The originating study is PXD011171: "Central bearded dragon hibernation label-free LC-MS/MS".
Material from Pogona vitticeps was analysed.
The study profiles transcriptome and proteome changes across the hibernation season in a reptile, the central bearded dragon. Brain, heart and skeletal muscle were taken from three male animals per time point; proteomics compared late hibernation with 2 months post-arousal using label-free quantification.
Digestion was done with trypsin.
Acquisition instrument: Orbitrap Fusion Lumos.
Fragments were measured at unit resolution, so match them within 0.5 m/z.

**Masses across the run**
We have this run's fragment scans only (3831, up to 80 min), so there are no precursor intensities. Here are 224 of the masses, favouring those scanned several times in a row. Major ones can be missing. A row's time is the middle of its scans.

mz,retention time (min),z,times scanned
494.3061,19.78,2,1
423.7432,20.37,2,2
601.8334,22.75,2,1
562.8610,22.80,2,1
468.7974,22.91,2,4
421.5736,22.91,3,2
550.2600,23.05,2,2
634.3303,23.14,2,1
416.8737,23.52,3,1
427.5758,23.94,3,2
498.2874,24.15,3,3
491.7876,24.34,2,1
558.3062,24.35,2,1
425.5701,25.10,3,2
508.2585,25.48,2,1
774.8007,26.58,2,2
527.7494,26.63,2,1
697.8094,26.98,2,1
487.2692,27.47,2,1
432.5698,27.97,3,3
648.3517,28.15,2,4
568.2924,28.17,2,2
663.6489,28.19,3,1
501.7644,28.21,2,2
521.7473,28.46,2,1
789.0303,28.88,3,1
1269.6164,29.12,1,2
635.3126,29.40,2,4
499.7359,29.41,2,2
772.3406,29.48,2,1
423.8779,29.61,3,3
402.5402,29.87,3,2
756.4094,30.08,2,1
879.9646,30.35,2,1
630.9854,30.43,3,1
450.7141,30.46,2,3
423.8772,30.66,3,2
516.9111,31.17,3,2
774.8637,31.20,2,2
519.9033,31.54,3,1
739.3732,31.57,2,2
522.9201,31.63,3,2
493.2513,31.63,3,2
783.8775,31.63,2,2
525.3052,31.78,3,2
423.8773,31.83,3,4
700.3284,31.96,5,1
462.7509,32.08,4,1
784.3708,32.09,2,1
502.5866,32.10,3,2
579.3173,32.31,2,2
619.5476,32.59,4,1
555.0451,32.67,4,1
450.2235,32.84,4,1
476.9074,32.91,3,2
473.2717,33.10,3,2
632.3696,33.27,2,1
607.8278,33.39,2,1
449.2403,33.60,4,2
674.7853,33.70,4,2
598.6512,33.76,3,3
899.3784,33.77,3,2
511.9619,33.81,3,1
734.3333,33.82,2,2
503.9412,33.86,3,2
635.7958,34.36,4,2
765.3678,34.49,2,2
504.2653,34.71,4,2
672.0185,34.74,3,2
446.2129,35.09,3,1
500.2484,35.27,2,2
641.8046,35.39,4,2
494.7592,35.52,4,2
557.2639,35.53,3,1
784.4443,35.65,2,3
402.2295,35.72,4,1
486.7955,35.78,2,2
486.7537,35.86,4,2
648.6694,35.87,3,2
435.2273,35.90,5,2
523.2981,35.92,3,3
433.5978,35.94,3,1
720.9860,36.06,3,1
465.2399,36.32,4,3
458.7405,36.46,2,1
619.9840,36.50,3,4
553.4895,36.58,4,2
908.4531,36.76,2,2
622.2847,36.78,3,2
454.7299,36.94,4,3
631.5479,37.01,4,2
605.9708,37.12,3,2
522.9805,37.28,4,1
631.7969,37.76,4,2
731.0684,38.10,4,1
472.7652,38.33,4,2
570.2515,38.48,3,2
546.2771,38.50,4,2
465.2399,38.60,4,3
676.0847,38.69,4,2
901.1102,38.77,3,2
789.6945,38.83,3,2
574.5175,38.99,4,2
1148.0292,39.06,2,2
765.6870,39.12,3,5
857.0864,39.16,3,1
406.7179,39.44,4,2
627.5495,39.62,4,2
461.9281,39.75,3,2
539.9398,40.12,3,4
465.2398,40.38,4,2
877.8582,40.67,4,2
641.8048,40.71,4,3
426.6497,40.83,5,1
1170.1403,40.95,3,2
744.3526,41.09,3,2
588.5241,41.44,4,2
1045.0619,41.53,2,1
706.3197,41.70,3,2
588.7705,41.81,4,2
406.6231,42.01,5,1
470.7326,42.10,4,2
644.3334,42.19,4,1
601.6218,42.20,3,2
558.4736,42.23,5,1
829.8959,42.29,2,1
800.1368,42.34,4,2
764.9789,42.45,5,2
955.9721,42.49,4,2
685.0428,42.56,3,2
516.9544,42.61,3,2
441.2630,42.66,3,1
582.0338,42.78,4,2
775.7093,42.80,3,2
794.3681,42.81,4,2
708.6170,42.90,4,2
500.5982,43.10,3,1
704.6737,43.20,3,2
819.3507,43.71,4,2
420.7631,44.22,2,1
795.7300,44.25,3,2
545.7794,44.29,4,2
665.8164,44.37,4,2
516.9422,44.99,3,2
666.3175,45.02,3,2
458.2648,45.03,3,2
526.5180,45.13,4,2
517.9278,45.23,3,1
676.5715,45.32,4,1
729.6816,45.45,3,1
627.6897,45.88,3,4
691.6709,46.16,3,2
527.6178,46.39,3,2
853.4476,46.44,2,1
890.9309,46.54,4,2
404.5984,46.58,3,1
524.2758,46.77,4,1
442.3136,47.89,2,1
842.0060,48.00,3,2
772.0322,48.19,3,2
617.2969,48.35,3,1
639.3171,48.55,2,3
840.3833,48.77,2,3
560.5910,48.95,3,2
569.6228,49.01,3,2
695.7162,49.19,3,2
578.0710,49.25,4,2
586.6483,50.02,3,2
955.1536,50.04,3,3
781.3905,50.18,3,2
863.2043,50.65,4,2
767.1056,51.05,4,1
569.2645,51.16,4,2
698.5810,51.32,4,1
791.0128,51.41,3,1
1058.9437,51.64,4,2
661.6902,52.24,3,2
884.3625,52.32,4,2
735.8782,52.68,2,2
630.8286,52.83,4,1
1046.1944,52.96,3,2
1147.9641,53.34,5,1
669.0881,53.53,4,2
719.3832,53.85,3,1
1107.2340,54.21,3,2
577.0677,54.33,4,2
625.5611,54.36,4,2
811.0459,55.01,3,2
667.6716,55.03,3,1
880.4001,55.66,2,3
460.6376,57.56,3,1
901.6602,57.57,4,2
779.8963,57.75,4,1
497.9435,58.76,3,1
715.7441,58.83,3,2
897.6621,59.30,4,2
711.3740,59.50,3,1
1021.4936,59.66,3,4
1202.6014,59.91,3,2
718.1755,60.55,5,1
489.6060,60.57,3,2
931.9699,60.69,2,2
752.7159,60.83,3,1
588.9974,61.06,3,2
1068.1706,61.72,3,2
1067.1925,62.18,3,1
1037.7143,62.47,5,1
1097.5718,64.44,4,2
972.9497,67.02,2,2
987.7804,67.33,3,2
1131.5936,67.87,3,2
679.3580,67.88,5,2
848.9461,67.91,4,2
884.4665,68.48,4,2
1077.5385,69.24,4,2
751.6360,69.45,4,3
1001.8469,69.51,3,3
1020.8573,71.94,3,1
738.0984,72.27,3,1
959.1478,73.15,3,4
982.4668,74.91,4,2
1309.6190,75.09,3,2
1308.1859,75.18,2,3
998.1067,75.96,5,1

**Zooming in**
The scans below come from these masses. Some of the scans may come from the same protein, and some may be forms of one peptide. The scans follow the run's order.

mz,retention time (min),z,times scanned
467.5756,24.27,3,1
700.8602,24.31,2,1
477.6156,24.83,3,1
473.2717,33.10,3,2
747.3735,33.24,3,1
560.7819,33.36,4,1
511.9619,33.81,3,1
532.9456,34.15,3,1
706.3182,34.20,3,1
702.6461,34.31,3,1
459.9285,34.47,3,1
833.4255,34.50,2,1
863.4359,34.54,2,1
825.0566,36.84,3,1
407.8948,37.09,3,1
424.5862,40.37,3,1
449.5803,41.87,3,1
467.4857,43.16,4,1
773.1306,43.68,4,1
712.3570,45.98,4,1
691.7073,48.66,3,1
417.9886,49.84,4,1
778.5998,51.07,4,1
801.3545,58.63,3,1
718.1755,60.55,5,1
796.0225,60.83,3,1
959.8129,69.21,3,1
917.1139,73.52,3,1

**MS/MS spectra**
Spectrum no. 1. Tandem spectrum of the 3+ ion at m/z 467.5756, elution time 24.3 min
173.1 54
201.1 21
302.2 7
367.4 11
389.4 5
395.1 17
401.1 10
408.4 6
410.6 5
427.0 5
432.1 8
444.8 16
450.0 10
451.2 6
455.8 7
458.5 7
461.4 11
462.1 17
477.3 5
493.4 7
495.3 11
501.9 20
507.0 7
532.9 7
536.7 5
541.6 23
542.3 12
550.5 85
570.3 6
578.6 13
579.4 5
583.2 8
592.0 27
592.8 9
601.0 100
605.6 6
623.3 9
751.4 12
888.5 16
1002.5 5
Best candidate: SLTPNHQKSSSSK
Certainty: very high, 99%
Alternatives: none in contention
Marked peaks:
173.1 54 a2
201.1 21 b2
302.2 7 b3
367.4 11 y10³⁺ or y7-H2O²⁺
389.4 5 unknown
395.1 17 unknown
401.1 10 y11³⁺
408.4 6 unknown
410.6 5 unknown
427.0 5 unknown
432.1 8 unknown
444.8 16 y8²⁺ or b8-H2O²⁺
450.0 10 unknown
451.2 6 unknown
455.8 7 unknown
458.5 7 unknown
461.4 11 unknown
462.1 17 unknown
477.3 5 y5-H2O
493.4 7 unknown
495.3 11 y5
501.9 20 y9²⁺
507.0 7 unknown
532.9 7 unknown
536.7 5 unknown
541.6 23 unknown
542.3 12 unknown
550.5 85 y10²⁺
570.3 6 unknown
578.6 13 unknown
579.4 5 unknown
583.2 8 unknown
592.0 27 y11-H2O²⁺
592.8 9 unknown
601.0 100 y11²⁺
605.6 6 unknown
623.3 9 y6
751.4 12 y7
888.5 16 y8
1002.5 5 y9

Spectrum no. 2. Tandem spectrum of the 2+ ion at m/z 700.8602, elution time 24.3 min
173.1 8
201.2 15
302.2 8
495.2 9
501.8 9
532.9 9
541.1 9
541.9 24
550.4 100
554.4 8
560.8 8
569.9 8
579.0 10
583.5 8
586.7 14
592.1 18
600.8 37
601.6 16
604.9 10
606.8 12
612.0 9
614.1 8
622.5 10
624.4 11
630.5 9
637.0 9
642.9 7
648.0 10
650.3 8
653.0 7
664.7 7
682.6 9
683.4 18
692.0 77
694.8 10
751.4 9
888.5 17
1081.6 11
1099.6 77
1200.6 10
The same neutral mass as scan 1, at another charge and at about the same time. Shared peaks include that scan's b2, b3, y7, y8, y9²⁺, y10²⁺ and y11²⁺.
Best candidate: SLTPNHQKSSSSK
Certainty: very high, 99%
Alternatives: none in contention
Marked peaks:
173.1 8 a2
201.2 15 b2
302.2 8 b3
495.2 9 y5 or b5-H2O
501.8 9 y9²⁺
532.9 9 unknown
541.1 9 unknown
541.9 24 unknown
550.4 100 y10²⁺
554.4 8 unknown
560.8 8 unknown
569.9 8 unknown
579.0 10 unknown
583.5 8 unknown
586.7 14 unknown
592.1 18 y11-H2O²⁺
600.8 37 y11²⁺
601.6 16 unknown
604.9 10 unknown
606.8 12 unknown
612.0 9 unknown
614.1 8 unknown
622.5 10 unknown
624.4 11 unknown
630.5 9 unknown
637.0 9 unknown
642.9 7 unknown
648.0 10 unknown
650.3 8 b6
653.0 7 unknown
664.7 7 unknown
682.6 9 unknown
683.4 18 unknown
692.0 77 p-H2O²⁺
694.8 10 unknown
751.4 9 y7
888.5 17 y8
1081.6 11 y10-H2O
1099.6 77 y10
1200.6 10 y11

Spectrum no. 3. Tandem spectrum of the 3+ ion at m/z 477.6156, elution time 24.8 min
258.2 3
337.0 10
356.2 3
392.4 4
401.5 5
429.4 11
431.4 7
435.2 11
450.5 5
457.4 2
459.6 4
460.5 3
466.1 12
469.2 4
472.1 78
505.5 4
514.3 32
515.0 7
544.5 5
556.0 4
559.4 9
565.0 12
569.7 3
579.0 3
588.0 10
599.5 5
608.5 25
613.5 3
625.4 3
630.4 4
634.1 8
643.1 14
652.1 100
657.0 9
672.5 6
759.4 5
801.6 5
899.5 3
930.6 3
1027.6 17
Best candidate: no peptide assigned

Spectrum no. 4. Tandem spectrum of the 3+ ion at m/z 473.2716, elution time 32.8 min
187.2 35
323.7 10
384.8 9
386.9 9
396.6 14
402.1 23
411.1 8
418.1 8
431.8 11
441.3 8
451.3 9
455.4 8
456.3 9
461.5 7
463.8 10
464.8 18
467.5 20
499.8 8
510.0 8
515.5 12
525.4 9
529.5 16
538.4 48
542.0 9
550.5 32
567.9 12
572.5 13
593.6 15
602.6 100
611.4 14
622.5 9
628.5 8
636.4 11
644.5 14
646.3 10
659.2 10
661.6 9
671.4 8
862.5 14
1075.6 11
Best candidate: TIKGGVSETRIEK
Certainty: very high, 99%
Alternatives: none in contention
Marked peaks:
187.2 35 a2
323.7 10 y5²⁺
384.8 9 unknown
386.9 9 b8²⁺
396.6 14 unknown
402.1 23 y11³⁺
411.1 8 unknown
418.1 8 unknown
431.8 11 y7²⁺
441.3 8 unknown
451.3 9 unknown
455.4 8 unknown
456.3 9 unknown
461.5 7 unknown
463.8 10 unknown
464.8 18 unknown
467.5 20 p-H2O³⁺
499.8 8 unknown
510.0 8 y9²⁺
515.5 12 b10²⁺
525.4 9 unknown
529.5 16 y10-H2O²⁺
538.4 48 y10²⁺
542.0 9 unknown
550.5 32 unknown
567.9 12 unknown
572.5 13 unknown
593.6 15 unknown
602.6 100 y11²⁺
611.4 14 unknown
622.5 9 unknown
628.5 8 unknown
636.4 11 b12²⁺
644.5 14 unknown
646.3 10 y5
659.2 10 y12²⁺
661.6 9 unknown
671.4 8 unknown
862.5 14 y7
1075.6 11 y10

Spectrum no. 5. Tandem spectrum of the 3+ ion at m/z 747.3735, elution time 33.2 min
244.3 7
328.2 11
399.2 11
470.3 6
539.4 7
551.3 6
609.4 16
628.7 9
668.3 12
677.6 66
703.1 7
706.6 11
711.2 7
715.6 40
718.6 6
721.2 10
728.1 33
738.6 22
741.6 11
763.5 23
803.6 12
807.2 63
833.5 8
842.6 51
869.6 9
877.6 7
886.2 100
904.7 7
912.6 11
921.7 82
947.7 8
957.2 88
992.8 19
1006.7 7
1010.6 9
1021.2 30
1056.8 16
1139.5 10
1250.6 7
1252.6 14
Best candidate: GAAGAAASASATPPSPGDAEGKRSR
Certainty: very high, 99%
Alternatives: none in contention
Marked peaks:
244.3 7 y2-H2O
328.2 11 b5
399.2 11 b6
470.3 6 b7
539.4 7 b8-H2O
551.3 6 unknown
609.4 16 unknown
628.7 9 b9 or y12²⁺
668.3 12 unknown
677.6 66 y13²⁺
703.1 7 unknown
706.6 11 unknown
711.2 7 unknown
715.6 40 b10
718.6 6 unknown
721.2 10 unknown
728.1 33 y14²⁺
738.6 22 unknown
741.6 11 p-H2O³⁺
763.5 23 y15²⁺
803.6 12 y7
807.2 63 y16²⁺
833.5 8 y17-H2O²⁺
842.6 51 y17²⁺
869.6 9 b12-H2O
877.6 7 unknown
886.2 100 y18²⁺
904.7 7 unknown
912.6 11 unknown
921.7 82 y19²⁺
947.7 8 unknown
957.2 88 y20²⁺
992.8 19 y21²⁺
1006.7 7 unknown
1010.6 9 unknown
1021.2 30 y22²⁺
1056.8 16 y23²⁺
1139.5 10 unknown
1250.6 7 unknown
1252.6 14 unknown

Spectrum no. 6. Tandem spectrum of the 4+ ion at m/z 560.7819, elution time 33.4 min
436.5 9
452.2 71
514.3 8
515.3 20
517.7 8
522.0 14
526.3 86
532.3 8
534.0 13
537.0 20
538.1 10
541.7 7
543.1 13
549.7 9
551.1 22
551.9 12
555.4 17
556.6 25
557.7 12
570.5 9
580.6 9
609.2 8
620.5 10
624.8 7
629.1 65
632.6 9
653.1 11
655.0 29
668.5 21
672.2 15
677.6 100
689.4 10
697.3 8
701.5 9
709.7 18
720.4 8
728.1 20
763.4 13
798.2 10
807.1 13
Same neutral mass as scan 5, at another charge and at about the same time. Recurring here: scan 5's y13²⁺, y14²⁺, y15²⁺ and y16²⁺.
Best candidate: GAAGAAASASATPPSPGDAEGKRSR
Certainty: high, 90%
Alternatives: none in contention
Marked peaks:
436.5 9 unknown
452.2 71 y13³⁺ or b7-H2O
514.3 8 unknown
515.3 20 unknown
517.7 8 unknown
522.0 14 unknown
526.3 86 unknown
532.3 8 unknown
534.0 13 unknown
537.0 20 unknown
538.1 10 unknown
541.7 7 unknown
543.1 13 unknown
549.7 9 unknown
551.1 22 unknown
551.9 12 unknown
555.4 17 unknown
556.6 25 unknown
557.7 12 unknown
570.5 9 unknown
580.6 9 unknown
609.2 8 unknown
620.5 10 unknown
624.8 7 unknown
629.1 65 y12²⁺
632.6 9 unknown
653.1 11 unknown
655.0 29 unknown
668.5 21 unknown
672.2 15 unknown
677.6 100 y13²⁺
689.4 10 unknown
697.3 8 b10-H2O
701.5 9 unknown
709.7 18 unknown
720.4 8 unknown
728.1 20 y14²⁺
763.4 13 y15²⁺
798.2 10 unknown
807.1 13 y16²⁺

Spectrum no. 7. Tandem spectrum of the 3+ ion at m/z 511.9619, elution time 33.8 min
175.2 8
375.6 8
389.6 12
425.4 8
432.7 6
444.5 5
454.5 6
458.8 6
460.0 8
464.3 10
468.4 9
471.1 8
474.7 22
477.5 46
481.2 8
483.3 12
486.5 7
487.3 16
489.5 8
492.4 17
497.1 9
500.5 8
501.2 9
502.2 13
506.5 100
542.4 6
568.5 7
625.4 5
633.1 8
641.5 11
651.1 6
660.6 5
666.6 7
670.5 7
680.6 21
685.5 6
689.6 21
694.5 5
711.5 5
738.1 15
Best candidate: RLEQNHAQLLRR
Certainty: very high, 99%
Alternatives: none in contention
Marked peaks:
175.2 8 y1
375.6 8 unknown
389.6 12 b6²⁺
425.4 8 b7²⁺
432.7 6 unknown
444.5 5 y3
454.5 6 unknown
458.8 6 unknown
460.0 8 unknown
464.3 10 unknown
468.4 9 unknown
471.1 8 unknown
474.7 22 unknown
477.5 46 unknown
481.2 8 unknown
483.3 12 unknown
486.5 7 unknown
487.3 16 unknown
489.5 8 b8²⁺
492.4 17 unknown
497.1 9 unknown
500.5 8 unknown
501.2 9 unknown
502.2 13 unknown
506.5 100 unknown
542.4 6 unknown
568.5 7 y9²⁺
625.4 5 unknown
633.1 8 y10²⁺
641.5 11 b5
651.1 6 unknown
660.6 5 unknown
666.6 7 unknown
670.5 7 unknown
680.6 21 b11²⁺ or y11-H2O²⁺
685.5 6 y5
689.6 21 y11²⁺
694.5 5 unknown
711.5 5 unknown
738.1 15 unknown

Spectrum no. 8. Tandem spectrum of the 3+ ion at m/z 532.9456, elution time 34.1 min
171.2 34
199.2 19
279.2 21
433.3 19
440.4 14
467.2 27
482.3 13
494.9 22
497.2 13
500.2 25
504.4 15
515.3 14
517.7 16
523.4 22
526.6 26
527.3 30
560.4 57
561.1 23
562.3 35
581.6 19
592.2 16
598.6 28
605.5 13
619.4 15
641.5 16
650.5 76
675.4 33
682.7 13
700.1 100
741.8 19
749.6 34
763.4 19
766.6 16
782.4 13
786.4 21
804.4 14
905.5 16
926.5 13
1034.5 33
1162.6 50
Best candidate: VVVHKETELEEER
Certainty: very high, 99%
Alternatives: none in contention
Marked peaks:
171.2 34 a2
199.2 19 b2
279.2 21 unknown
433.3 19 y3
440.4 14 unknown
467.2 27 y11³⁺
482.3 13 unknown
494.9 22 unknown
497.2 13 unknown
500.2 25 y12³⁺
504.4 15 unknown
515.3 14 unknown
517.7 16 y8²⁺
523.4 22 unknown
526.6 26 unknown
527.3 30 p-H2O³⁺
560.4 57 unknown
561.1 23 unknown
562.3 35 y4
581.6 19 y9²⁺
592.2 16 unknown
598.6 28 unknown
605.5 13 unknown
619.4 15 unknown
641.5 16 y10-H2O²⁺
650.5 76 y10²⁺
675.4 33 y5
682.7 13 unknown
700.1 100 y11²⁺
741.8 19 unknown
749.6 34 y12²⁺
763.4 19 unknown
766.6 16 unknown
782.4 13 unknown
786.4 21 y6-H2O
804.4 14 y6
905.5 16 y7
926.5 13 unknown
1034.5 33 y8
1162.6 50 y9

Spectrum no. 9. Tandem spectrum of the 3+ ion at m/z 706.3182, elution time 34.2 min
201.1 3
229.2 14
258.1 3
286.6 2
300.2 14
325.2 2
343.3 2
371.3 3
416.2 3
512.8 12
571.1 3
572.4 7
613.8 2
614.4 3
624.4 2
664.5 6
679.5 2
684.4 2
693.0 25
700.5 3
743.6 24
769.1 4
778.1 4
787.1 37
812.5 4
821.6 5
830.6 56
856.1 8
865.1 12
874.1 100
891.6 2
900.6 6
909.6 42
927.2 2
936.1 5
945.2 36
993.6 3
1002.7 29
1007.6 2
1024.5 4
Best candidate: LDAASSSTGTSDSYSDRPSGR
Certainty: very high, 99%
Alternatives: none in contention
Marked peaks:
201.1 3 a2
229.2 14 b2
258.1 3 unknown
286.6 2 unknown
300.2 14 b3
325.2 2 unknown
343.3 2 a4
371.3 3 b4
416.2 3 y4
512.8 12 y9²⁺
571.1 3 unknown
572.4 7 y5
613.8 2 y11²⁺
614.4 3 unknown
624.4 2 unknown
664.5 6 y12²⁺
679.5 2 unknown
684.4 2 unknown
693.0 25 y13²⁺
700.5 3 unknown
743.6 24 y14²⁺
769.1 4 unknown
778.1 4 unknown
787.1 37 y15²⁺
812.5 4 unknown
821.6 5 y16-H2O²⁺
830.6 56 y16²⁺
856.1 8 unknown
865.1 12 y17-H2O²⁺
874.1 100 y17²⁺
891.6 2 unknown
900.6 6 unknown
909.6 42 y18²⁺
927.2 2 unknown
936.1 5 unknown
945.2 36 y19²⁺
993.6 3 y20-H2O²⁺
1002.7 29 y20²⁺
1007.6 2 unknown
1024.5 4 y9

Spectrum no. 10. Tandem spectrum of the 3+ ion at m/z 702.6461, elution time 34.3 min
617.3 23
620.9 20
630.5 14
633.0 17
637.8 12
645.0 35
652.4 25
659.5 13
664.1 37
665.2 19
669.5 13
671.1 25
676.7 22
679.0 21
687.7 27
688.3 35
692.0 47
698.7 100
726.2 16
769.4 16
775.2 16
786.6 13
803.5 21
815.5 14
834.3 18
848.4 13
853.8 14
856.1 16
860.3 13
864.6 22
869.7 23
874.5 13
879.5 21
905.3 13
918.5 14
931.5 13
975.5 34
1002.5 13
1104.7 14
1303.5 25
Best candidate: SKNDPSASSGAEGDVSSEREP
Certainty: high, 90%
Alternatives: none in contention
Marked peaks:
617.3 23 y5
620.9 20 unknown
630.5 14 unknown
633.0 17 unknown
637.8 12 unknown
645.0 35 unknown
652.4 25 b14²⁺
659.5 13 unknown
664.1 37 unknown
665.2 19 unknown
669.5 13 unknown
671.1 25 unknown
676.7 22 unknown
679.0 21 unknown
687.7 27 unknown
688.3 35 unknown
692.0 47 unknown
698.7 100 unknown
726.2 16 unknown
769.4 16 b8-H2O
775.2 16 unknown
786.6 13 unknown
803.5 21 y7
815.5 14 unknown
834.3 18 unknown
848.4 13 unknown
853.8 14 b18²⁺
856.1 16 unknown
860.3 13 unknown
864.6 22 unknown
869.7 23 unknown
874.5 13 b9
879.5 21 unknown
905.3 13 unknown
918.5 14 y8
931.5 13 b10 or b19²⁺
975.5 34 y9
1002.5 13 b11
1104.7 14 y10
1303.5 25 b14

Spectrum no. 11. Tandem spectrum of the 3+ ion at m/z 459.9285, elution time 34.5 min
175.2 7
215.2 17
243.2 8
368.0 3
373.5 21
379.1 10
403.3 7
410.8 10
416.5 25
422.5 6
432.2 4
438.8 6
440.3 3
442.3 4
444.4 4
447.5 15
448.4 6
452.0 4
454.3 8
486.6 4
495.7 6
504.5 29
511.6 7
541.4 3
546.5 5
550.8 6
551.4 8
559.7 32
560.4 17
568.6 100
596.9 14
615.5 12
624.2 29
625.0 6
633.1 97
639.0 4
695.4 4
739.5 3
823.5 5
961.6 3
Relative to scan 7, the neutral mass is about 156.10 Da lighter. Shared peaks include scan 7's y1, y3, y9²⁺ and y10²⁺.
Best candidate: LEQNHAQLLRR
Certainty: very high, 99%
Alternatives: none in contention
Marked peaks:
175.2 7 y1
215.2 17 a2
243.2 8 b2
368.0 3 unknown
373.5 21 unknown
379.1 10 y6²⁺
403.3 7 unknown
410.8 10 unknown
416.5 25 y10-H2O³⁺
422.5 6 y10³⁺
432.2 4 unknown
438.8 6 unknown
440.3 3 unknown
442.3 4 unknown
444.4 4 y3
447.5 15 y7²⁺
448.4 6 unknown
452.0 4 unknown
454.3 8 p-H2O³⁺
486.6 4 unknown
495.7 6 unknown
504.5 29 y8²⁺
511.6 7 unknown
541.4 3 unknown
546.5 5 unknown
550.8 6 unknown
551.4 8 unknown
559.7 32 unknown
560.4 17 unknown
568.6 100 y9²⁺
596.9 14 unknown
615.5 12 unknown
624.2 29 y10-H2O²⁺ or y10-NH3²⁺
625.0 6 unknown
633.1 97 y10²⁺
639.0 4 unknown
695.4 4 unknown
739.5 3 y6-NH3
823.5 5 unknown
961.6 3 unknown

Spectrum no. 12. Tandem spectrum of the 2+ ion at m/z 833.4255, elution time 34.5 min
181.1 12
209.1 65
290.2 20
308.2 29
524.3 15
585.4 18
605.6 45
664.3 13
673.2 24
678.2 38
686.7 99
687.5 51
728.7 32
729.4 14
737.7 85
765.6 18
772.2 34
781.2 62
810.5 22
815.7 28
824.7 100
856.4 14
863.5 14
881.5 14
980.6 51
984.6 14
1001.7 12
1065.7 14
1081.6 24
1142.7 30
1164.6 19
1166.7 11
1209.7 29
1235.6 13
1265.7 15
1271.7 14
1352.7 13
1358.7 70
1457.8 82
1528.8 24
Best candidate: no reliable match

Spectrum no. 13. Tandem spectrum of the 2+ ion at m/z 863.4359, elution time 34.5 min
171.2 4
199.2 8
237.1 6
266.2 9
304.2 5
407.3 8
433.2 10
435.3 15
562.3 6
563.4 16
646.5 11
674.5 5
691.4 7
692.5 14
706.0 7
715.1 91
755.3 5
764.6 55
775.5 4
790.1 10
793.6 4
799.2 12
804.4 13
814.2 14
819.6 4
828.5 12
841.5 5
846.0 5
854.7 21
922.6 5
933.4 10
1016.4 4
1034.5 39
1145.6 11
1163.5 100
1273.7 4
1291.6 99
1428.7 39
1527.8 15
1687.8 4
Relative to scan 8, this peptide measures about 129.04 Da heavier. Shared peaks include that scan's b2. Shifted by that mass: scan 8's y3 to 562.3 (y4 here), y4 to 691.4 (y5 here), y5 to 804.4 (y6 here), y6 to 933.4 (y7 here), y7 to 1034.5 (y8 here).
Best candidate: VVVHKETELEEERE
Certainty: very high, 99%
Alternatives: none in contention
Marked peaks:
171.2 4 a2
199.2 8 b2
237.1 6 unknown
266.2 9 unknown
304.2 5 y2
407.3 8 a4
433.2 10 y3
435.3 15 b4
562.3 6 y4
563.4 16 b5
646.5 11 y10²⁺
674.5 5 b6-H2O
691.4 7 y5
692.5 14 b6
706.0 7 y11-H2O²⁺
715.1 91 y11²⁺
755.3 5 unknown
764.6 55 y12²⁺
775.5 4 b7-H2O
790.1 10 b13²⁺
793.6 4 b7
799.2 12 unknown
804.4 13 y6
814.2 14 y13²⁺
819.6 4 unknown
828.5 12 unknown
841.5 5 unknown
846.0 5 unknown
854.7 21 p-H2O²⁺
922.6 5 b8
933.4 10 y7
1016.4 4 y8-H2O
1034.5 39 y8
1145.6 11 y9-H2O
1163.5 100 y9
1273.7 4 y10-H2O
1291.6 99 y10
1428.7 39 y11
1527.8 15 y12
1687.8 4 unknown

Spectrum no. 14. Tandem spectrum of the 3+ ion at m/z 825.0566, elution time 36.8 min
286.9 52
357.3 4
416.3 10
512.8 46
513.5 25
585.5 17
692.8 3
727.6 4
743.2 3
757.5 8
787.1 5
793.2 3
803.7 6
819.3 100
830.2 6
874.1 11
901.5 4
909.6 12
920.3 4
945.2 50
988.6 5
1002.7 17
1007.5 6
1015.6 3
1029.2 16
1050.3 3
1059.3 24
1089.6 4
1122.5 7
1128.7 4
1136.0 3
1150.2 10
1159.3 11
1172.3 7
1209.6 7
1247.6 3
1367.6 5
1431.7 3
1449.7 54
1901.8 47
Compared with scan 9, the neutral mass is about 356.22 Da heavier. Shared peaks include scan 9's y13²⁺, y14²⁺, y15²⁺, y16²⁺, y17²⁺, y18²⁺, y19²⁺ and y20²⁺. Shifted by that mass: scan 9's b2 to 585.5 (b5 here), b4 to 727.6 (b7 here).
Best candidate: LSRLDAASSSTGTSDSYSDRPSGR
Certainty: very high, 99%
Alternatives: none in contention
Marked peaks:
286.9 52 y5²⁺
357.3 4 b3
416.3 10 y4
512.8 46 y9²⁺
513.5 25 unknown
585.5 17 b5
692.8 3 y13²⁺
727.6 4 b7
743.2 3 y14²⁺
757.5 8 y7-NH3
787.1 5 y15²⁺
793.2 3 unknown
803.7 6 unknown
819.3 100 p-H2O³⁺
830.2 6 y16²⁺
874.1 11 y17²⁺
901.5 4 b9
909.6 12 y18²⁺
920.3 4 y8-NH3
945.2 50 y19²⁺
988.6 5 b10
1002.7 17 y20²⁺
1007.5 6 y9-NH3
1015.6 3 unknown
1029.2 16 b20²⁺
1050.3 3 unknown
1059.3 24 y21²⁺
1089.6 4 b11
1122.5 7 y10-NH3
1128.7 4 unknown
1136.0 3 unknown
1150.2 10 b23²⁺
1159.3 11 unknown
1172.3 7 unknown
1209.6 7 y11-NH3
1247.6 3 b13
1367.6 5 y13-NH3
1431.7 3 b15-H2O
1449.7 54 b15
1901.8 47 b19

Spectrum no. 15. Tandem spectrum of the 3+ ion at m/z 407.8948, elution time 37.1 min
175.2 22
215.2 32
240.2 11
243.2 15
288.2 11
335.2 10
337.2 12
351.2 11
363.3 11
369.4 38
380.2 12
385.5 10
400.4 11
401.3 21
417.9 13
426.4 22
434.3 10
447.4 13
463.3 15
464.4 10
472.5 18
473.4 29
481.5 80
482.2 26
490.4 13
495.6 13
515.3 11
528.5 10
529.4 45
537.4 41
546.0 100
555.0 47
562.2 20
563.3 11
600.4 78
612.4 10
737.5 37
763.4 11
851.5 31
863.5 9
Relative to scan 11, this peptide measures about 156.10 Da lighter. The peaks in common include that scan's b2 and y1. Moved by the same mass, divided by the ion's charge: that scan's y3 to 288.2 (y2 here), y7²⁺ to 369.4 (y6²⁺ here), y8²⁺ to 426.4 (y7²⁺ here), y9²⁺ to 490.4 (y8²⁺ here), y10²⁺ to 555.0 (y9²⁺ here).
Best candidate: LEQNHAQLLR
Certainty: very high, 99%
Alternatives: none in contention
Marked peaks:
175.2 22 y1
215.2 32 a2
240.2 11 unknown
243.2 15 b2
288.2 11 y2
335.2 10 unknown
337.2 12 unknown
351.2 11 unknown
363.3 11 unknown
369.4 38 y6²⁺
380.2 12 unknown
385.5 10 unknown
400.4 11 unknown
401.3 21 y3
417.9 13 unknown
426.4 22 y7²⁺
434.3 10 unknown
447.4 13 unknown
463.3 15 unknown
464.4 10 unknown
472.5 18 unknown
473.4 29 unknown
481.5 80 unknown
482.2 26 unknown
490.4 13 y8²⁺
495.6 13 unknown
515.3 11 b9-H2O²⁺
528.5 10 unknown
529.4 45 y4
537.4 41 unknown
546.0 100 y9-H2O²⁺
555.0 47 y9²⁺
562.2 20 unknown
563.3 11 unknown
600.4 78 y5
612.4 10 unknown
737.5 37 y6
763.4 11 unknown
851.5 31 y7
863.5 9 unknown

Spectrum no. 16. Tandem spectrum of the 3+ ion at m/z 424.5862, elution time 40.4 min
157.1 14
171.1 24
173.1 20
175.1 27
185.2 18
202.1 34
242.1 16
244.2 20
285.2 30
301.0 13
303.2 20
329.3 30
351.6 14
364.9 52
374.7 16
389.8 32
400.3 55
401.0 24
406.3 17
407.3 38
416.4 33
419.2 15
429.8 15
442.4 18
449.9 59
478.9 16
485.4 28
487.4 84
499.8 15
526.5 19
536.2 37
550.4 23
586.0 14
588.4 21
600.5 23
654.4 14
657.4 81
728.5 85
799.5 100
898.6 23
Best candidate: SNTAVAAGIAIKR
Certainty: very high, 99%
Alternatives: none in contention
Marked peaks:
157.1 14 y1-H2O
171.1 24 unknown
173.1 20 unknown
175.1 27 y1
185.2 18 b2-NH3
202.1 34 b2
242.1 16 unknown
244.2 20 y4²⁺
285.2 30 b3-H2O or y2-H2O
301.0 13 y5²⁺
303.2 20 b3 or y2
329.3 30 y6²⁺
351.6 14 unknown
364.9 52 y7²⁺
374.7 16 unknown
389.8 32 unknown
400.3 55 y8²⁺
401.0 24 unknown
406.3 17 unknown
407.3 38 unknown
416.4 33 y3
419.2 15 unknown
429.8 15 unknown
442.4 18 unknown
449.9 59 y9²⁺
478.9 16 unknown
485.4 28 b11²⁺ or y10²⁺
487.4 84 y4
499.8 15 unknown
526.5 19 unknown
536.2 37 y11²⁺
550.4 23 unknown
586.0 14 unknown
588.4 21 unknown
600.5 23 y5
654.4 14 unknown
657.4 81 y6
728.5 85 y7
799.5 100 y8
898.6 23 y9

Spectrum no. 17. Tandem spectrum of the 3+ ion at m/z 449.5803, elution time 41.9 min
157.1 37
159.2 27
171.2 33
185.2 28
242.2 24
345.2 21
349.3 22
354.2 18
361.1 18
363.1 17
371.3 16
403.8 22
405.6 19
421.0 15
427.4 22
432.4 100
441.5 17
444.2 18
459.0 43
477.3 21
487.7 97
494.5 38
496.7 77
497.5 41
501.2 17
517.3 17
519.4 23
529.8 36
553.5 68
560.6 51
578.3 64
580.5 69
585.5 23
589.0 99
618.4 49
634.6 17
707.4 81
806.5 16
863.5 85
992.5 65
Best candidate: GLALEGVETKSSR
Certainty: very high, 99%
Alternatives: none in contention
Marked peaks:
157.1 37 y1-H2O
159.2 27 unknown
171.2 33 b2
185.2 28 unknown
242.2 24 b3
345.2 21 y6-H2O²⁺
349.3 22 y3
354.2 18 y6²⁺
361.1 18 unknown
363.1 17 unknown
371.3 16 unknown
403.8 22 y7²⁺
405.6 19 unknown
421.0 15 unknown
427.4 22 unknown
432.4 100 y8²⁺
441.5 17 unknown
444.2 18 unknown
459.0 43 unknown
477.3 21 y4
487.7 97 unknown
494.5 38 unknown
496.7 77 y9²⁺
497.5 41 unknown
501.2 17 unknown
517.3 17 unknown
519.4 23 unknown
529.8 36 unknown
553.5 68 y10²⁺
560.6 51 unknown
578.3 64 y5
580.5 69 unknown
585.5 23 unknown
589.0 99 y11²⁺
618.4 49 unknown
634.6 17 unknown
707.4 81 y6
806.5 16 y7
863.5 85 y8
992.5 65 y9

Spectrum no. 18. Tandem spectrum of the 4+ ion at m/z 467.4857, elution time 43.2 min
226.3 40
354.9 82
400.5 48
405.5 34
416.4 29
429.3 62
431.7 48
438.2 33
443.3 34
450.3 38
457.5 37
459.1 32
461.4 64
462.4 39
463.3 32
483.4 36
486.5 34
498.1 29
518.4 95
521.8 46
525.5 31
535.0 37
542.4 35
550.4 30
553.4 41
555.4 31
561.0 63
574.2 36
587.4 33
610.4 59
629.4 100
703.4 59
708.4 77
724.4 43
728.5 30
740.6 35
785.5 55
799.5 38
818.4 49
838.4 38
Best candidate: WNRNLDEETVGHQLR
Certainty: very high, 99%
Alternatives: none in contention
Marked peaks:
226.3 40 unknown
354.9 82 unknown
400.5 48 b6²⁺
405.5 34 unknown
416.4 29 y3
429.3 62 a3
431.7 48 unknown
438.2 33 unknown
443.3 34 unknown
450.3 38 unknown
457.5 37 unknown
459.1 32 unknown
461.4 64 unknown
462.4 39 unknown
463.3 32 unknown
483.4 36 unknown
486.5 34 unknown
498.1 29 unknown
518.4 95 unknown
521.8 46 unknown
525.5 31 unknown
535.0 37 y9²⁺
542.4 35 unknown
550.4 30 unknown
553.4 41 y4
555.4 31 unknown
561.0 63 unknown
574.2 36 unknown
587.4 33 unknown
610.4 59 y5
629.4 100 b10²⁺
703.4 59 unknown
708.4 77 unknown
724.4 43 unknown
728.5 30 unknown
740.6 35 unknown
785.5 55 unknown
799.5 38 b6
818.4 49 unknown
838.4 38 unknown

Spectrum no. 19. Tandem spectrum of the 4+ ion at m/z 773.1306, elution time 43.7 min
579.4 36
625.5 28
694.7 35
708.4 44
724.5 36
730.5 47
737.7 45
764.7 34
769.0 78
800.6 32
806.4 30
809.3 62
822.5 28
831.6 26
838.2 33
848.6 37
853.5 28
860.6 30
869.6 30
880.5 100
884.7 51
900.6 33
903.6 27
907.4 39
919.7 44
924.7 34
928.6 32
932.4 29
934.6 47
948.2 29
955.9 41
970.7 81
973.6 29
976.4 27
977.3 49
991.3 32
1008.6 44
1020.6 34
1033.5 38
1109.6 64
Best candidate: GDFKDEEETVTTKHIHITQATETTTTR
Certainty: high, 90%
Alternatives: none in contention
Marked peaks:
579.4 36 y5
625.5 28 unknown
694.7 35 unknown
708.4 44 y6
724.5 36 unknown
730.5 47 unknown
737.7 45 unknown
764.7 34 unknown
769.0 78 unknown
800.6 32 unknown
806.4 30 unknown
809.3 62 y7 or b14²⁺
822.5 28 unknown
831.6 26 unknown
838.2 33 unknown
848.6 37 unknown
853.5 28 unknown
860.6 30 y15-H2O²⁺
869.6 30 y15²⁺
880.5 100 y8
884.7 51 unknown
900.6 33 unknown
903.6 27 unknown
907.4 39 unknown
919.7 44 unknown
924.7 34 unknown
928.6 32 unknown
932.4 29 b8-H2O
934.6 47 b16²⁺
948.2 29 unknown
955.9 41 unknown
970.7 81 y17²⁺
973.6 29 y25³⁺
976.4 27 unknown
977.3 49 unknown
991.3 32 b17²⁺
1008.6 44 y9
1020.6 34 unknown
1033.5 38 unknown
1109.6 64 y10

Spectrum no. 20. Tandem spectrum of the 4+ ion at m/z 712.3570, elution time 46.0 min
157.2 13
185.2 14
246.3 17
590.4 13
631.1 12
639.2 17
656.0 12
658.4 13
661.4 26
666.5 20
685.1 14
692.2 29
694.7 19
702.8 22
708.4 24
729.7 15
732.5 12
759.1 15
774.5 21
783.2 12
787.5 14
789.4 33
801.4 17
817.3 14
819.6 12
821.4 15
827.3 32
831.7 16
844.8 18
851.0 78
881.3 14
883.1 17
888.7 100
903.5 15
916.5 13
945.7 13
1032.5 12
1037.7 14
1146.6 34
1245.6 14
Best candidate: ALLALAKGDRDENPHVNEELADNDAR
Certainty: high, 90%
Alternatives: none in contention
Marked peaks:
157.2 13 a2 or y1-H2O
185.2 14 b2
246.3 17 y2
590.4 13 y5
631.1 12 unknown
639.2 17 unknown
656.0 12 unknown
658.4 13 unknown
661.4 26 y6
666.5 20 unknown
685.1 14 unknown
692.2 29 y12²⁺ or b19³⁺
694.7 19 unknown
702.8 22 unknown
708.4 24 unknown
729.7 15 b20³⁺
732.5 12 unknown
759.1 15 unknown
774.5 21 y7
783.2 12 unknown
787.5 14 unknown
789.4 33 y21³⁺
801.4 17 b15²⁺
817.3 14 unknown
819.6 12 unknown
821.4 15 unknown
827.3 32 unknown
831.7 16 unknown
844.8 18 unknown
851.0 78 b16²⁺
881.3 14 unknown
883.1 17 unknown
888.7 100 unknown
903.5 15 y8
916.5 13 unknown
945.7 13 unknown
1032.5 12 y9
1037.7 14 unknown
1146.6 34 y10
1245.6 14 y11

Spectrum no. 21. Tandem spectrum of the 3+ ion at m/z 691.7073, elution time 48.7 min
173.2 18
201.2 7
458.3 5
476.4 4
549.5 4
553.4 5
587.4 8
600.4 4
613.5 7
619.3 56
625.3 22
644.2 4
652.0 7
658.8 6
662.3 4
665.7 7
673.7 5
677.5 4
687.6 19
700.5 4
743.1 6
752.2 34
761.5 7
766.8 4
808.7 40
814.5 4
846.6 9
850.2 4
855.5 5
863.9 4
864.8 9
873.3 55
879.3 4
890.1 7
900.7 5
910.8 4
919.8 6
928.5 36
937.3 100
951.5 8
Best candidate: TVQELEAEKQAAISPFRR
Certainty: very high, 99%
Alternatives: none in contention
Marked peaks:
173.2 18 a2
201.2 7 b2
458.3 5 b4
476.4 4 unknown
549.5 4 unknown
553.4 5 b5-H2O
587.4 8 y10²⁺
600.4 4 unknown
613.5 7 unknown
619.3 56 unknown
625.3 22 y16³⁺
644.2 4 unknown
652.0 7 y11²⁺
658.8 6 unknown
662.3 4 unknown
665.7 7 unknown
673.7 5 unknown
677.5 4 unknown
687.6 19 y12²⁺
700.5 4 b6
743.1 6 unknown
752.2 34 y13²⁺
761.5 7 unknown
766.8 4 unknown
808.7 40 y14²⁺
814.5 4 unknown
846.6 9 y7
850.2 4 unknown
855.5 5 unknown
863.9 4 unknown
864.8 9 unknown
873.3 55 y15²⁺
879.3 4 unknown
890.1 7 unknown
900.7 5 unknown
910.8 4 unknown
919.8 6 unknown
928.5 36 unknown
937.3 100 y16²⁺
951.5 8 unknown

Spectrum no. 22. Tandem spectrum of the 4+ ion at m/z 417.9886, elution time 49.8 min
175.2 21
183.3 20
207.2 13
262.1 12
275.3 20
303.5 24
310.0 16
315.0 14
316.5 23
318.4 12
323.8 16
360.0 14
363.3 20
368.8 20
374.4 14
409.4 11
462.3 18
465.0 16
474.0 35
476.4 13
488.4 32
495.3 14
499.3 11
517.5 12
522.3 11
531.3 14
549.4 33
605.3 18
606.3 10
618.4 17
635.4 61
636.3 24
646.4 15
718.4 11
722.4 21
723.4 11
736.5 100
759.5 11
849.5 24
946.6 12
Best candidate: SSSFKVSPLTFNVKK
Certainty: very high, 99%
Alternatives: none in contention
Marked peaks:
175.2 21 b2
183.3 20 unknown
207.2 13 unknown
262.1 12 b3
275.3 20 y2
303.5 24 unknown
310.0 16 unknown
315.0 14 unknown
316.5 23 y8³⁺
318.4 12 y5²⁺
323.8 16 unknown
360.0 14 unknown
363.3 20 unknown
368.8 20 y6²⁺
374.4 14 y3
409.4 11 unknown
462.3 18 unknown
465.0 16 unknown
474.0 35 y8²⁺
476.4 13 unknown
488.4 32 y4
495.3 14 unknown
499.3 11 y13³⁺
517.5 12 y9²⁺
522.3 11 unknown
531.3 14 unknown
549.4 33 unknown
605.3 18 unknown
606.3 10 unknown
618.4 17 b6-H2O or y5-NH3
635.4 61 y5
636.3 24 unknown
646.4 15 unknown
718.4 11 unknown
722.4 21 unknown
723.4 11 unknown
736.5 100 y6
759.5 11 unknown
849.5 24 y7
946.6 12 y8

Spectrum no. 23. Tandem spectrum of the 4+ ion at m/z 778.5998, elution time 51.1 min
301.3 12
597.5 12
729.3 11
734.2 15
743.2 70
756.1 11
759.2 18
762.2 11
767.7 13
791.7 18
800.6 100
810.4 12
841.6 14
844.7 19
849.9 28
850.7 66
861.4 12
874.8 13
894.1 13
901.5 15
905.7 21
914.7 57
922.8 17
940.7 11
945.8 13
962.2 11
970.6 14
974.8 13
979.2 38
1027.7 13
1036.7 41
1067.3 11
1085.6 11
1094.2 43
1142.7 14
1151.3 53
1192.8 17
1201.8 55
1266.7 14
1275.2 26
Best candidate: GTGISFFTNDDEEVDGTEEVKEDRHER
Certainty: high, 90%
Alternatives: none in contention
Marked peaks:
301.3 12 unknown
597.5 12 y4
729.3 11 unknown
734.2 15 unknown
743.2 70 y12²⁺
756.1 11 unknown
759.2 18 unknown
762.2 11 unknown
767.7 13 y19³⁺
791.7 18 unknown
800.6 100 y13²⁺
810.4 12 unknown
841.6 14 unknown
844.7 19 unknown
849.9 28 y14²⁺
850.7 66 unknown
861.4 12 unknown
874.8 13 unknown
894.1 13 unknown
901.5 15 unknown
905.7 21 unknown
914.7 57 y15²⁺
922.8 17 unknown
940.7 11 unknown
945.8 13 unknown
962.2 11 unknown
970.6 14 unknown
974.8 13 unknown
979.2 38 y16²⁺
1027.7 13 y17-H2O²⁺
1036.7 41 y17²⁺
1067.3 11 unknown
1085.6 11 unknown
1094.2 43 y18²⁺
1142.7 14 unknown
1151.3 53 y19²⁺
1192.8 17 unknown
1201.8 55 y20²⁺
1266.7 14 unknown
1275.2 26 y21²⁺

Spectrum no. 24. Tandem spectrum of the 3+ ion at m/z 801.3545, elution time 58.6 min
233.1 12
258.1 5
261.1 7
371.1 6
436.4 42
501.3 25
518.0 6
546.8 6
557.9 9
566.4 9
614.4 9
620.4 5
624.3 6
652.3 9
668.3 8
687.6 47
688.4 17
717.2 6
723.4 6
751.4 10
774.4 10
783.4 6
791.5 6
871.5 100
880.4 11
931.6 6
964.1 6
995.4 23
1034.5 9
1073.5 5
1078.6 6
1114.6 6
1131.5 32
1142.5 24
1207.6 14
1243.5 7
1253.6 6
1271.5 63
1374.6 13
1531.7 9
Best candidate: GFM(ox)YHVEDFEPYPC(cam)LPAEGK
Certainty: very high, 99%
Alternatives: none in contention
Marked peaks:
233.1 12 unknown
258.1 5 b4²⁺
261.1 7 unknown
371.1 6 unknown
436.4 42 y8²⁺
501.3 25 y5
518.0 6 y9²⁺
546.8 6 unknown
557.9 9 unknown
566.4 9 y10²⁺
614.4 9 y6
620.4 5 unknown
624.3 6 unknown
652.3 9 b5
668.3 8 unknown
687.6 47 unknown
688.4 17 unknown
717.2 6 unknown
723.4 6 a6
751.4 10 b6
774.4 10 y7
783.4 6 unknown
791.5 6 unknown
871.5 100 y8
880.4 11 b7
931.6 6 unknown
964.1 6 unknown
995.4 23 b8
1034.5 9 y9
1073.5 5 unknown
1078.6 6 unknown
1114.6 6 unknown
1131.5 32 y10
1142.5 24 b9
1207.6 14 unknown
1243.5 7 unknown
1253.6 6 b10-H2O
1271.5 63 b10
1374.6 13 unknown
1531.7 9 b12

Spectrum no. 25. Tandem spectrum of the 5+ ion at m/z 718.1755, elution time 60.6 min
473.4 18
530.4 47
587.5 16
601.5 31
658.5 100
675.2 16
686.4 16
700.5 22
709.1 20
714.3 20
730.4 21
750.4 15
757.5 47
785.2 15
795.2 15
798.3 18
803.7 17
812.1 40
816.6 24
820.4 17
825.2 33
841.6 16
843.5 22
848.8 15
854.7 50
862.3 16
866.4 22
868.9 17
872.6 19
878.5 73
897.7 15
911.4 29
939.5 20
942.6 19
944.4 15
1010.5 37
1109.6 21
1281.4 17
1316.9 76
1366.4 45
Best candidate: KNVSAKISDSISTQYPVVDHEFDAVVVGAGGAGLR
Certainty: high, 90%
Alternatives: none in contention
Marked peaks:
473.4 18 y5
530.4 47 y6
587.5 16 unknown
601.5 31 y7
658.5 100 y8
675.2 16 unknown
686.4 16 unknown
700.5 22 unknown
709.1 20 unknown
714.3 20 unknown
730.4 21 b14²⁺
750.4 15 unknown
757.5 47 y9
785.2 15 unknown
795.2 15 unknown
798.3 18 unknown
803.7 17 unknown
812.1 40 b15²⁺
816.6 24 unknown
820.4 17 unknown
825.2 33 unknown
841.6 16 unknown
843.5 22 unknown
848.8 15 unknown
854.7 50 b23³⁺
862.3 16 unknown
866.4 22 unknown
868.9 17 unknown
872.6 19 unknown
878.5 73 b24³⁺
897.7 15 unknown
911.4 29 b25³⁺
939.5 20 unknown
942.6 19 unknown
944.4 15 unknown
1010.5 37 unknown
1109.6 21 unknown
1281.4 17 b23²⁺
1316.9 76 b24²⁺
1366.4 45 b25²⁺

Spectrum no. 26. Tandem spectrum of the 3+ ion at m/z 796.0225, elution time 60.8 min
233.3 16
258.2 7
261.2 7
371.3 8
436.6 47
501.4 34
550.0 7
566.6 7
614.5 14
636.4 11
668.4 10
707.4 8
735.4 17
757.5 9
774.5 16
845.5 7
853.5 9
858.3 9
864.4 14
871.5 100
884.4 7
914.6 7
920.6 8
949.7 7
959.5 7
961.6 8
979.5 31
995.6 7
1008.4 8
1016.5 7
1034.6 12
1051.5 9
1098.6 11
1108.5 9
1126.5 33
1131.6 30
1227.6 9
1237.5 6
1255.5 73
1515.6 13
Compared with scan 24, this peptide measures about 16.00 Da lighter. Shared peaks include that scan's y5, y6, y7, y8, y8²⁺, y9, y10 and y10²⁺. Moved by the same mass: that scan's b5 to 636.4, b6 to 735.4, b7 to 864.4, b8 to 979.5, b9 to 1126.5.
Best candidate: GFMYHVEDFEPYPC(cam)LPAEGK
Certainty: very high, 99%
Alternatives: none in contention
Marked peaks:
233.3 16 unknown
258.2 7 unknown
261.2 7 unknown
371.3 8 unknown
436.6 47 y8²⁺
501.4 34 y5
550.0 7 unknown
566.6 7 y10²⁺
614.5 14 y6
636.4 11 b5
668.4 10 unknown
707.4 8 a6
735.4 17 b6
757.5 9 y7-NH3
774.5 16 y7
845.5 7 unknown
853.5 9 y8-H2O
858.3 9 unknown
864.4 14 b7
871.5 100 y8
884.4 7 unknown
914.6 7 unknown
920.6 8 unknown
949.7 7 unknown
959.5 7 unknown
961.6 8 b8-H2O
979.5 31 b8
995.6 7 unknown
1008.4 8 unknown
1016.5 7 y9-H2O
1034.6 12 y9
1051.5 9 unknown
1098.6 11 a9
1108.5 9 b9-H2O
1126.5 33 b9
1131.6 30 y10
1227.6 9 a10
1237.5 6 b10-H2O
1255.5 73 b10
1515.6 13 b12

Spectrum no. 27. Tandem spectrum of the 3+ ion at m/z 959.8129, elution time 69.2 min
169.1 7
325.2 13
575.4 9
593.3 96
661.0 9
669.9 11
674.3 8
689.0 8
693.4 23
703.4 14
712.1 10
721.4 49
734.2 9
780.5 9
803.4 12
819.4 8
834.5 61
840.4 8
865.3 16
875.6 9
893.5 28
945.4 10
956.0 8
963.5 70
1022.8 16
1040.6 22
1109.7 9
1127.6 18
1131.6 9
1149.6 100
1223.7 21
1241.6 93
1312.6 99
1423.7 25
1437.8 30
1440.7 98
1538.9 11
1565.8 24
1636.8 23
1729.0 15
Best candidate: KASYSGVSLFSNPVQYWEIQPSSFR
Certainty: very high, 99%
Alternatives: none in contention
Marked peaks:
169.1 7 unknown
325.2 13 unknown
575.4 9 y5-H2O or y9²⁺
593.3 96 y5
661.0 9 b13-H2O²⁺
669.9 11 b13²⁺
674.3 8 unknown
689.0 8 unknown
693.4 23 b7
703.4 14 y6-H2O
712.1 10 unknown
721.4 49 y6
734.2 9 unknown
780.5 9 b8
803.4 12 unknown
819.4 8 unknown
834.5 61 y7
840.4 8 unknown
865.3 16 b16²⁺
875.6 9 b9-H2O
893.5 28 b9
945.4 10 y8-H2O
956.0 8 unknown
963.5 70 y8
1022.8 16 b18²⁺
1040.6 22 b10
1109.7 9 unknown
1127.6 18 b11
1131.6 9 y9-H2O
1149.6 100 y9
1223.7 21 b12-H2O
1241.6 93 b12
1312.6 99 y10
1423.7 25 y11-NH3
1437.8 30 b14
1440.7 98 y11
1538.9 11 unknown
1565.8 24 b15
1636.8 23 y13
1729.0 15 b16

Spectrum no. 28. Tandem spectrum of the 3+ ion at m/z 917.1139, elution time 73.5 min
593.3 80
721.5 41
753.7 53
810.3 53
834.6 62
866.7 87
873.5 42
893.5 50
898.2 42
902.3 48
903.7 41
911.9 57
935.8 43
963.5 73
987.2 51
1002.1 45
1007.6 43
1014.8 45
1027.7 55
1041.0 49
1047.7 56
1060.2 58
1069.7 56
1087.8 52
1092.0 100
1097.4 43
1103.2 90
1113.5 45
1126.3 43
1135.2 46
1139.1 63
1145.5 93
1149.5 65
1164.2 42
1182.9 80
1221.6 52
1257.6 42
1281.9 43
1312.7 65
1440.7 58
Compared with scan 27, this peptide measures about 128.10 Da lighter. Shared peaks include scan 27's y5, y6, y7, y8, y9, y10 and y11. Shifted by that mass: scan 27's b12 to 1113.5 (b11 here).
Best candidate: ASYSGVSLFSNPVQYWEIQPSSFR
Certainty: high, 90%
Alternatives: none in contention
Marked peaks:
593.3 80 y5
721.5 41 y6
753.7 53 unknown
810.3 53 unknown
834.6 62 y7
866.7 87 unknown
873.5 42 unknown
893.5 50 unknown
898.2 42 unknown
902.3 48 unknown
903.7 41 unknown
911.9 57 unknown
935.8 43 unknown
963.5 73 y8
987.2 51 unknown
1002.1 45 unknown
1007.6 43 unknown
1014.8 45 unknown
1027.7 55 unknown
1041.0 49 unknown
1047.7 56 unknown
1060.2 58 unknown
1069.7 56 unknown
1087.8 52 unknown
1092.0 100 unknown
1097.4 43 unknown
1103.2 90 unknown
1113.5 45 b11
1126.3 43 unknown
1135.2 46 unknown
1139.1 63 unknown
1145.5 93 unknown
1149.5 65 y9
1164.2 42 unknown
1182.9 80 unknown
1221.6 52 unknown
1257.6 42 unknown
1281.9 43 unknown
1312.7 65 y10
1440.7 58 y11

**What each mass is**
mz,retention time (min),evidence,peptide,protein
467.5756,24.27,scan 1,SLTPNHQKSSSSK,CAVIN2
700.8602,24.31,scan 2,SLTPNHQKSSSSK,CAVIN2
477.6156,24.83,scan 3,not assigned,-
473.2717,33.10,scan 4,TIKGGVSETRIEK,EPB41L2
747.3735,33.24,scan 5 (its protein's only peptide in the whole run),GAAGAAASASATPPSPGDAEGKRSR,LANCL2 (rests on one peptide)
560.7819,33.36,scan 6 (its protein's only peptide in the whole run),GAAGAAASASATPPSPGDAEGKRSR,LANCL2 (rests on one peptide)
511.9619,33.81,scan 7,RLEQNHAQLLRR,CAVIN2
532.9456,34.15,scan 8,VVVHKETELEEER,EPB41L2
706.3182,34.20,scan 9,LDAASSSTGTSDSYSDRPSGR,PPP1R12B
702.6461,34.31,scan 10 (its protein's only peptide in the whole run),SKNDPSASSGAEGDVSSEREP,DTD1 (rests on one peptide)
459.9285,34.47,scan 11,LEQNHAQLLRR,CAVIN2
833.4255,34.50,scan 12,not assigned,-
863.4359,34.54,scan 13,VVVHKETELEEERE,EPB41L2
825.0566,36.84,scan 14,LSRLDAASSSTGTSDSYSDRPSGR,PPP1R12B
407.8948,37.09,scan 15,LEQNHAQLLR,CAVIN2
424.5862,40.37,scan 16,SNTAVAAGIAIKR,APOB
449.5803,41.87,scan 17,GLALEGVETKSSR,APOB
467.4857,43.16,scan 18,WNRNLDEETVGHQLR,PPP1R12B
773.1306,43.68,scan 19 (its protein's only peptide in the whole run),GDFKDEEETVTTKHIHITQATETTTTR,CLINT1 (rests on one peptide)
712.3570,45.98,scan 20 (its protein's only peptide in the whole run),ALLALAKGDRDENPHVNEELADNDAR,ANXA1 (rests on one peptide)
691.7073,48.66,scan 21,TVQELEAEKQAAISPFRR,proton-translocating NAD(P)(+) transhydrogenase (A0A6J0TE31)
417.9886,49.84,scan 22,SSSFKVSPLTFNVKK,CAVIN2
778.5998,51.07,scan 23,GTGISFFTNDDEEVDGTEEVKEDRHER,PPP1R12B
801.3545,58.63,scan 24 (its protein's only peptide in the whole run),GFM(ox)YHVEDFEPYPC(cam)LPAEGK,Alpha-2-macroglobulin-like protein 1 isoform X1 (A0ABM5FQT1) (rests on one peptide)
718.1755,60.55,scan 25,KNVSAKISDSISTQYPVVDHEFDAVVVGAGGAGLR,SDHA
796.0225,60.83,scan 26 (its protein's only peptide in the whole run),GFMYHVEDFEPYPC(cam)LPAEGK,Alpha-2-macroglobulin-like protein 1 isoform X1 (A0ABM5FQT1) (rests on one peptide)
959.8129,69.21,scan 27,KASYSGVSLFSNPVQYWEIQPSSFR,DCN
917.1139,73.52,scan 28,ASYSGVSLFSNPVQYWEIQPSSFR,DCN

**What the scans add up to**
- Scans 1, 2, 7, 11, 15 and 22: 5 peptides of Caveolae-associated protein 2 (CAVIN2, A0A6J0UZT4). These scans cover residues 152-163 and 284-311 of its 439 residues.
- Scans 4, 8 and 13: 3 peptides of Band 4.1-like protein 2 isoform X2 (EPB41L2, A0A6J0TD99). These scans cover residues 989-1001 and 1036-1049 of its 1049 residues.
- Scans 9, 14, 18 and 23: 4 peptides of Protein phosphatase 1 regulatory subunit (PPP1R12B, A0A6J0SPH2). These scans cover residues 760-774 and 856-906 of its 1048 residues.
- Scans 16 and 17: 2 peptides of LOW QUALITY PROTEIN: apolipoprotein B-100 (APOB, A0A6J0VKM0). These scans cover residues 188-200 and 301-313 of its 4561 residues.
- Scans 27 and 28: 2 peptides of Decorin (DCN, A0A6J0S9P1). These scans cover residues 319-343 of its 357 residues.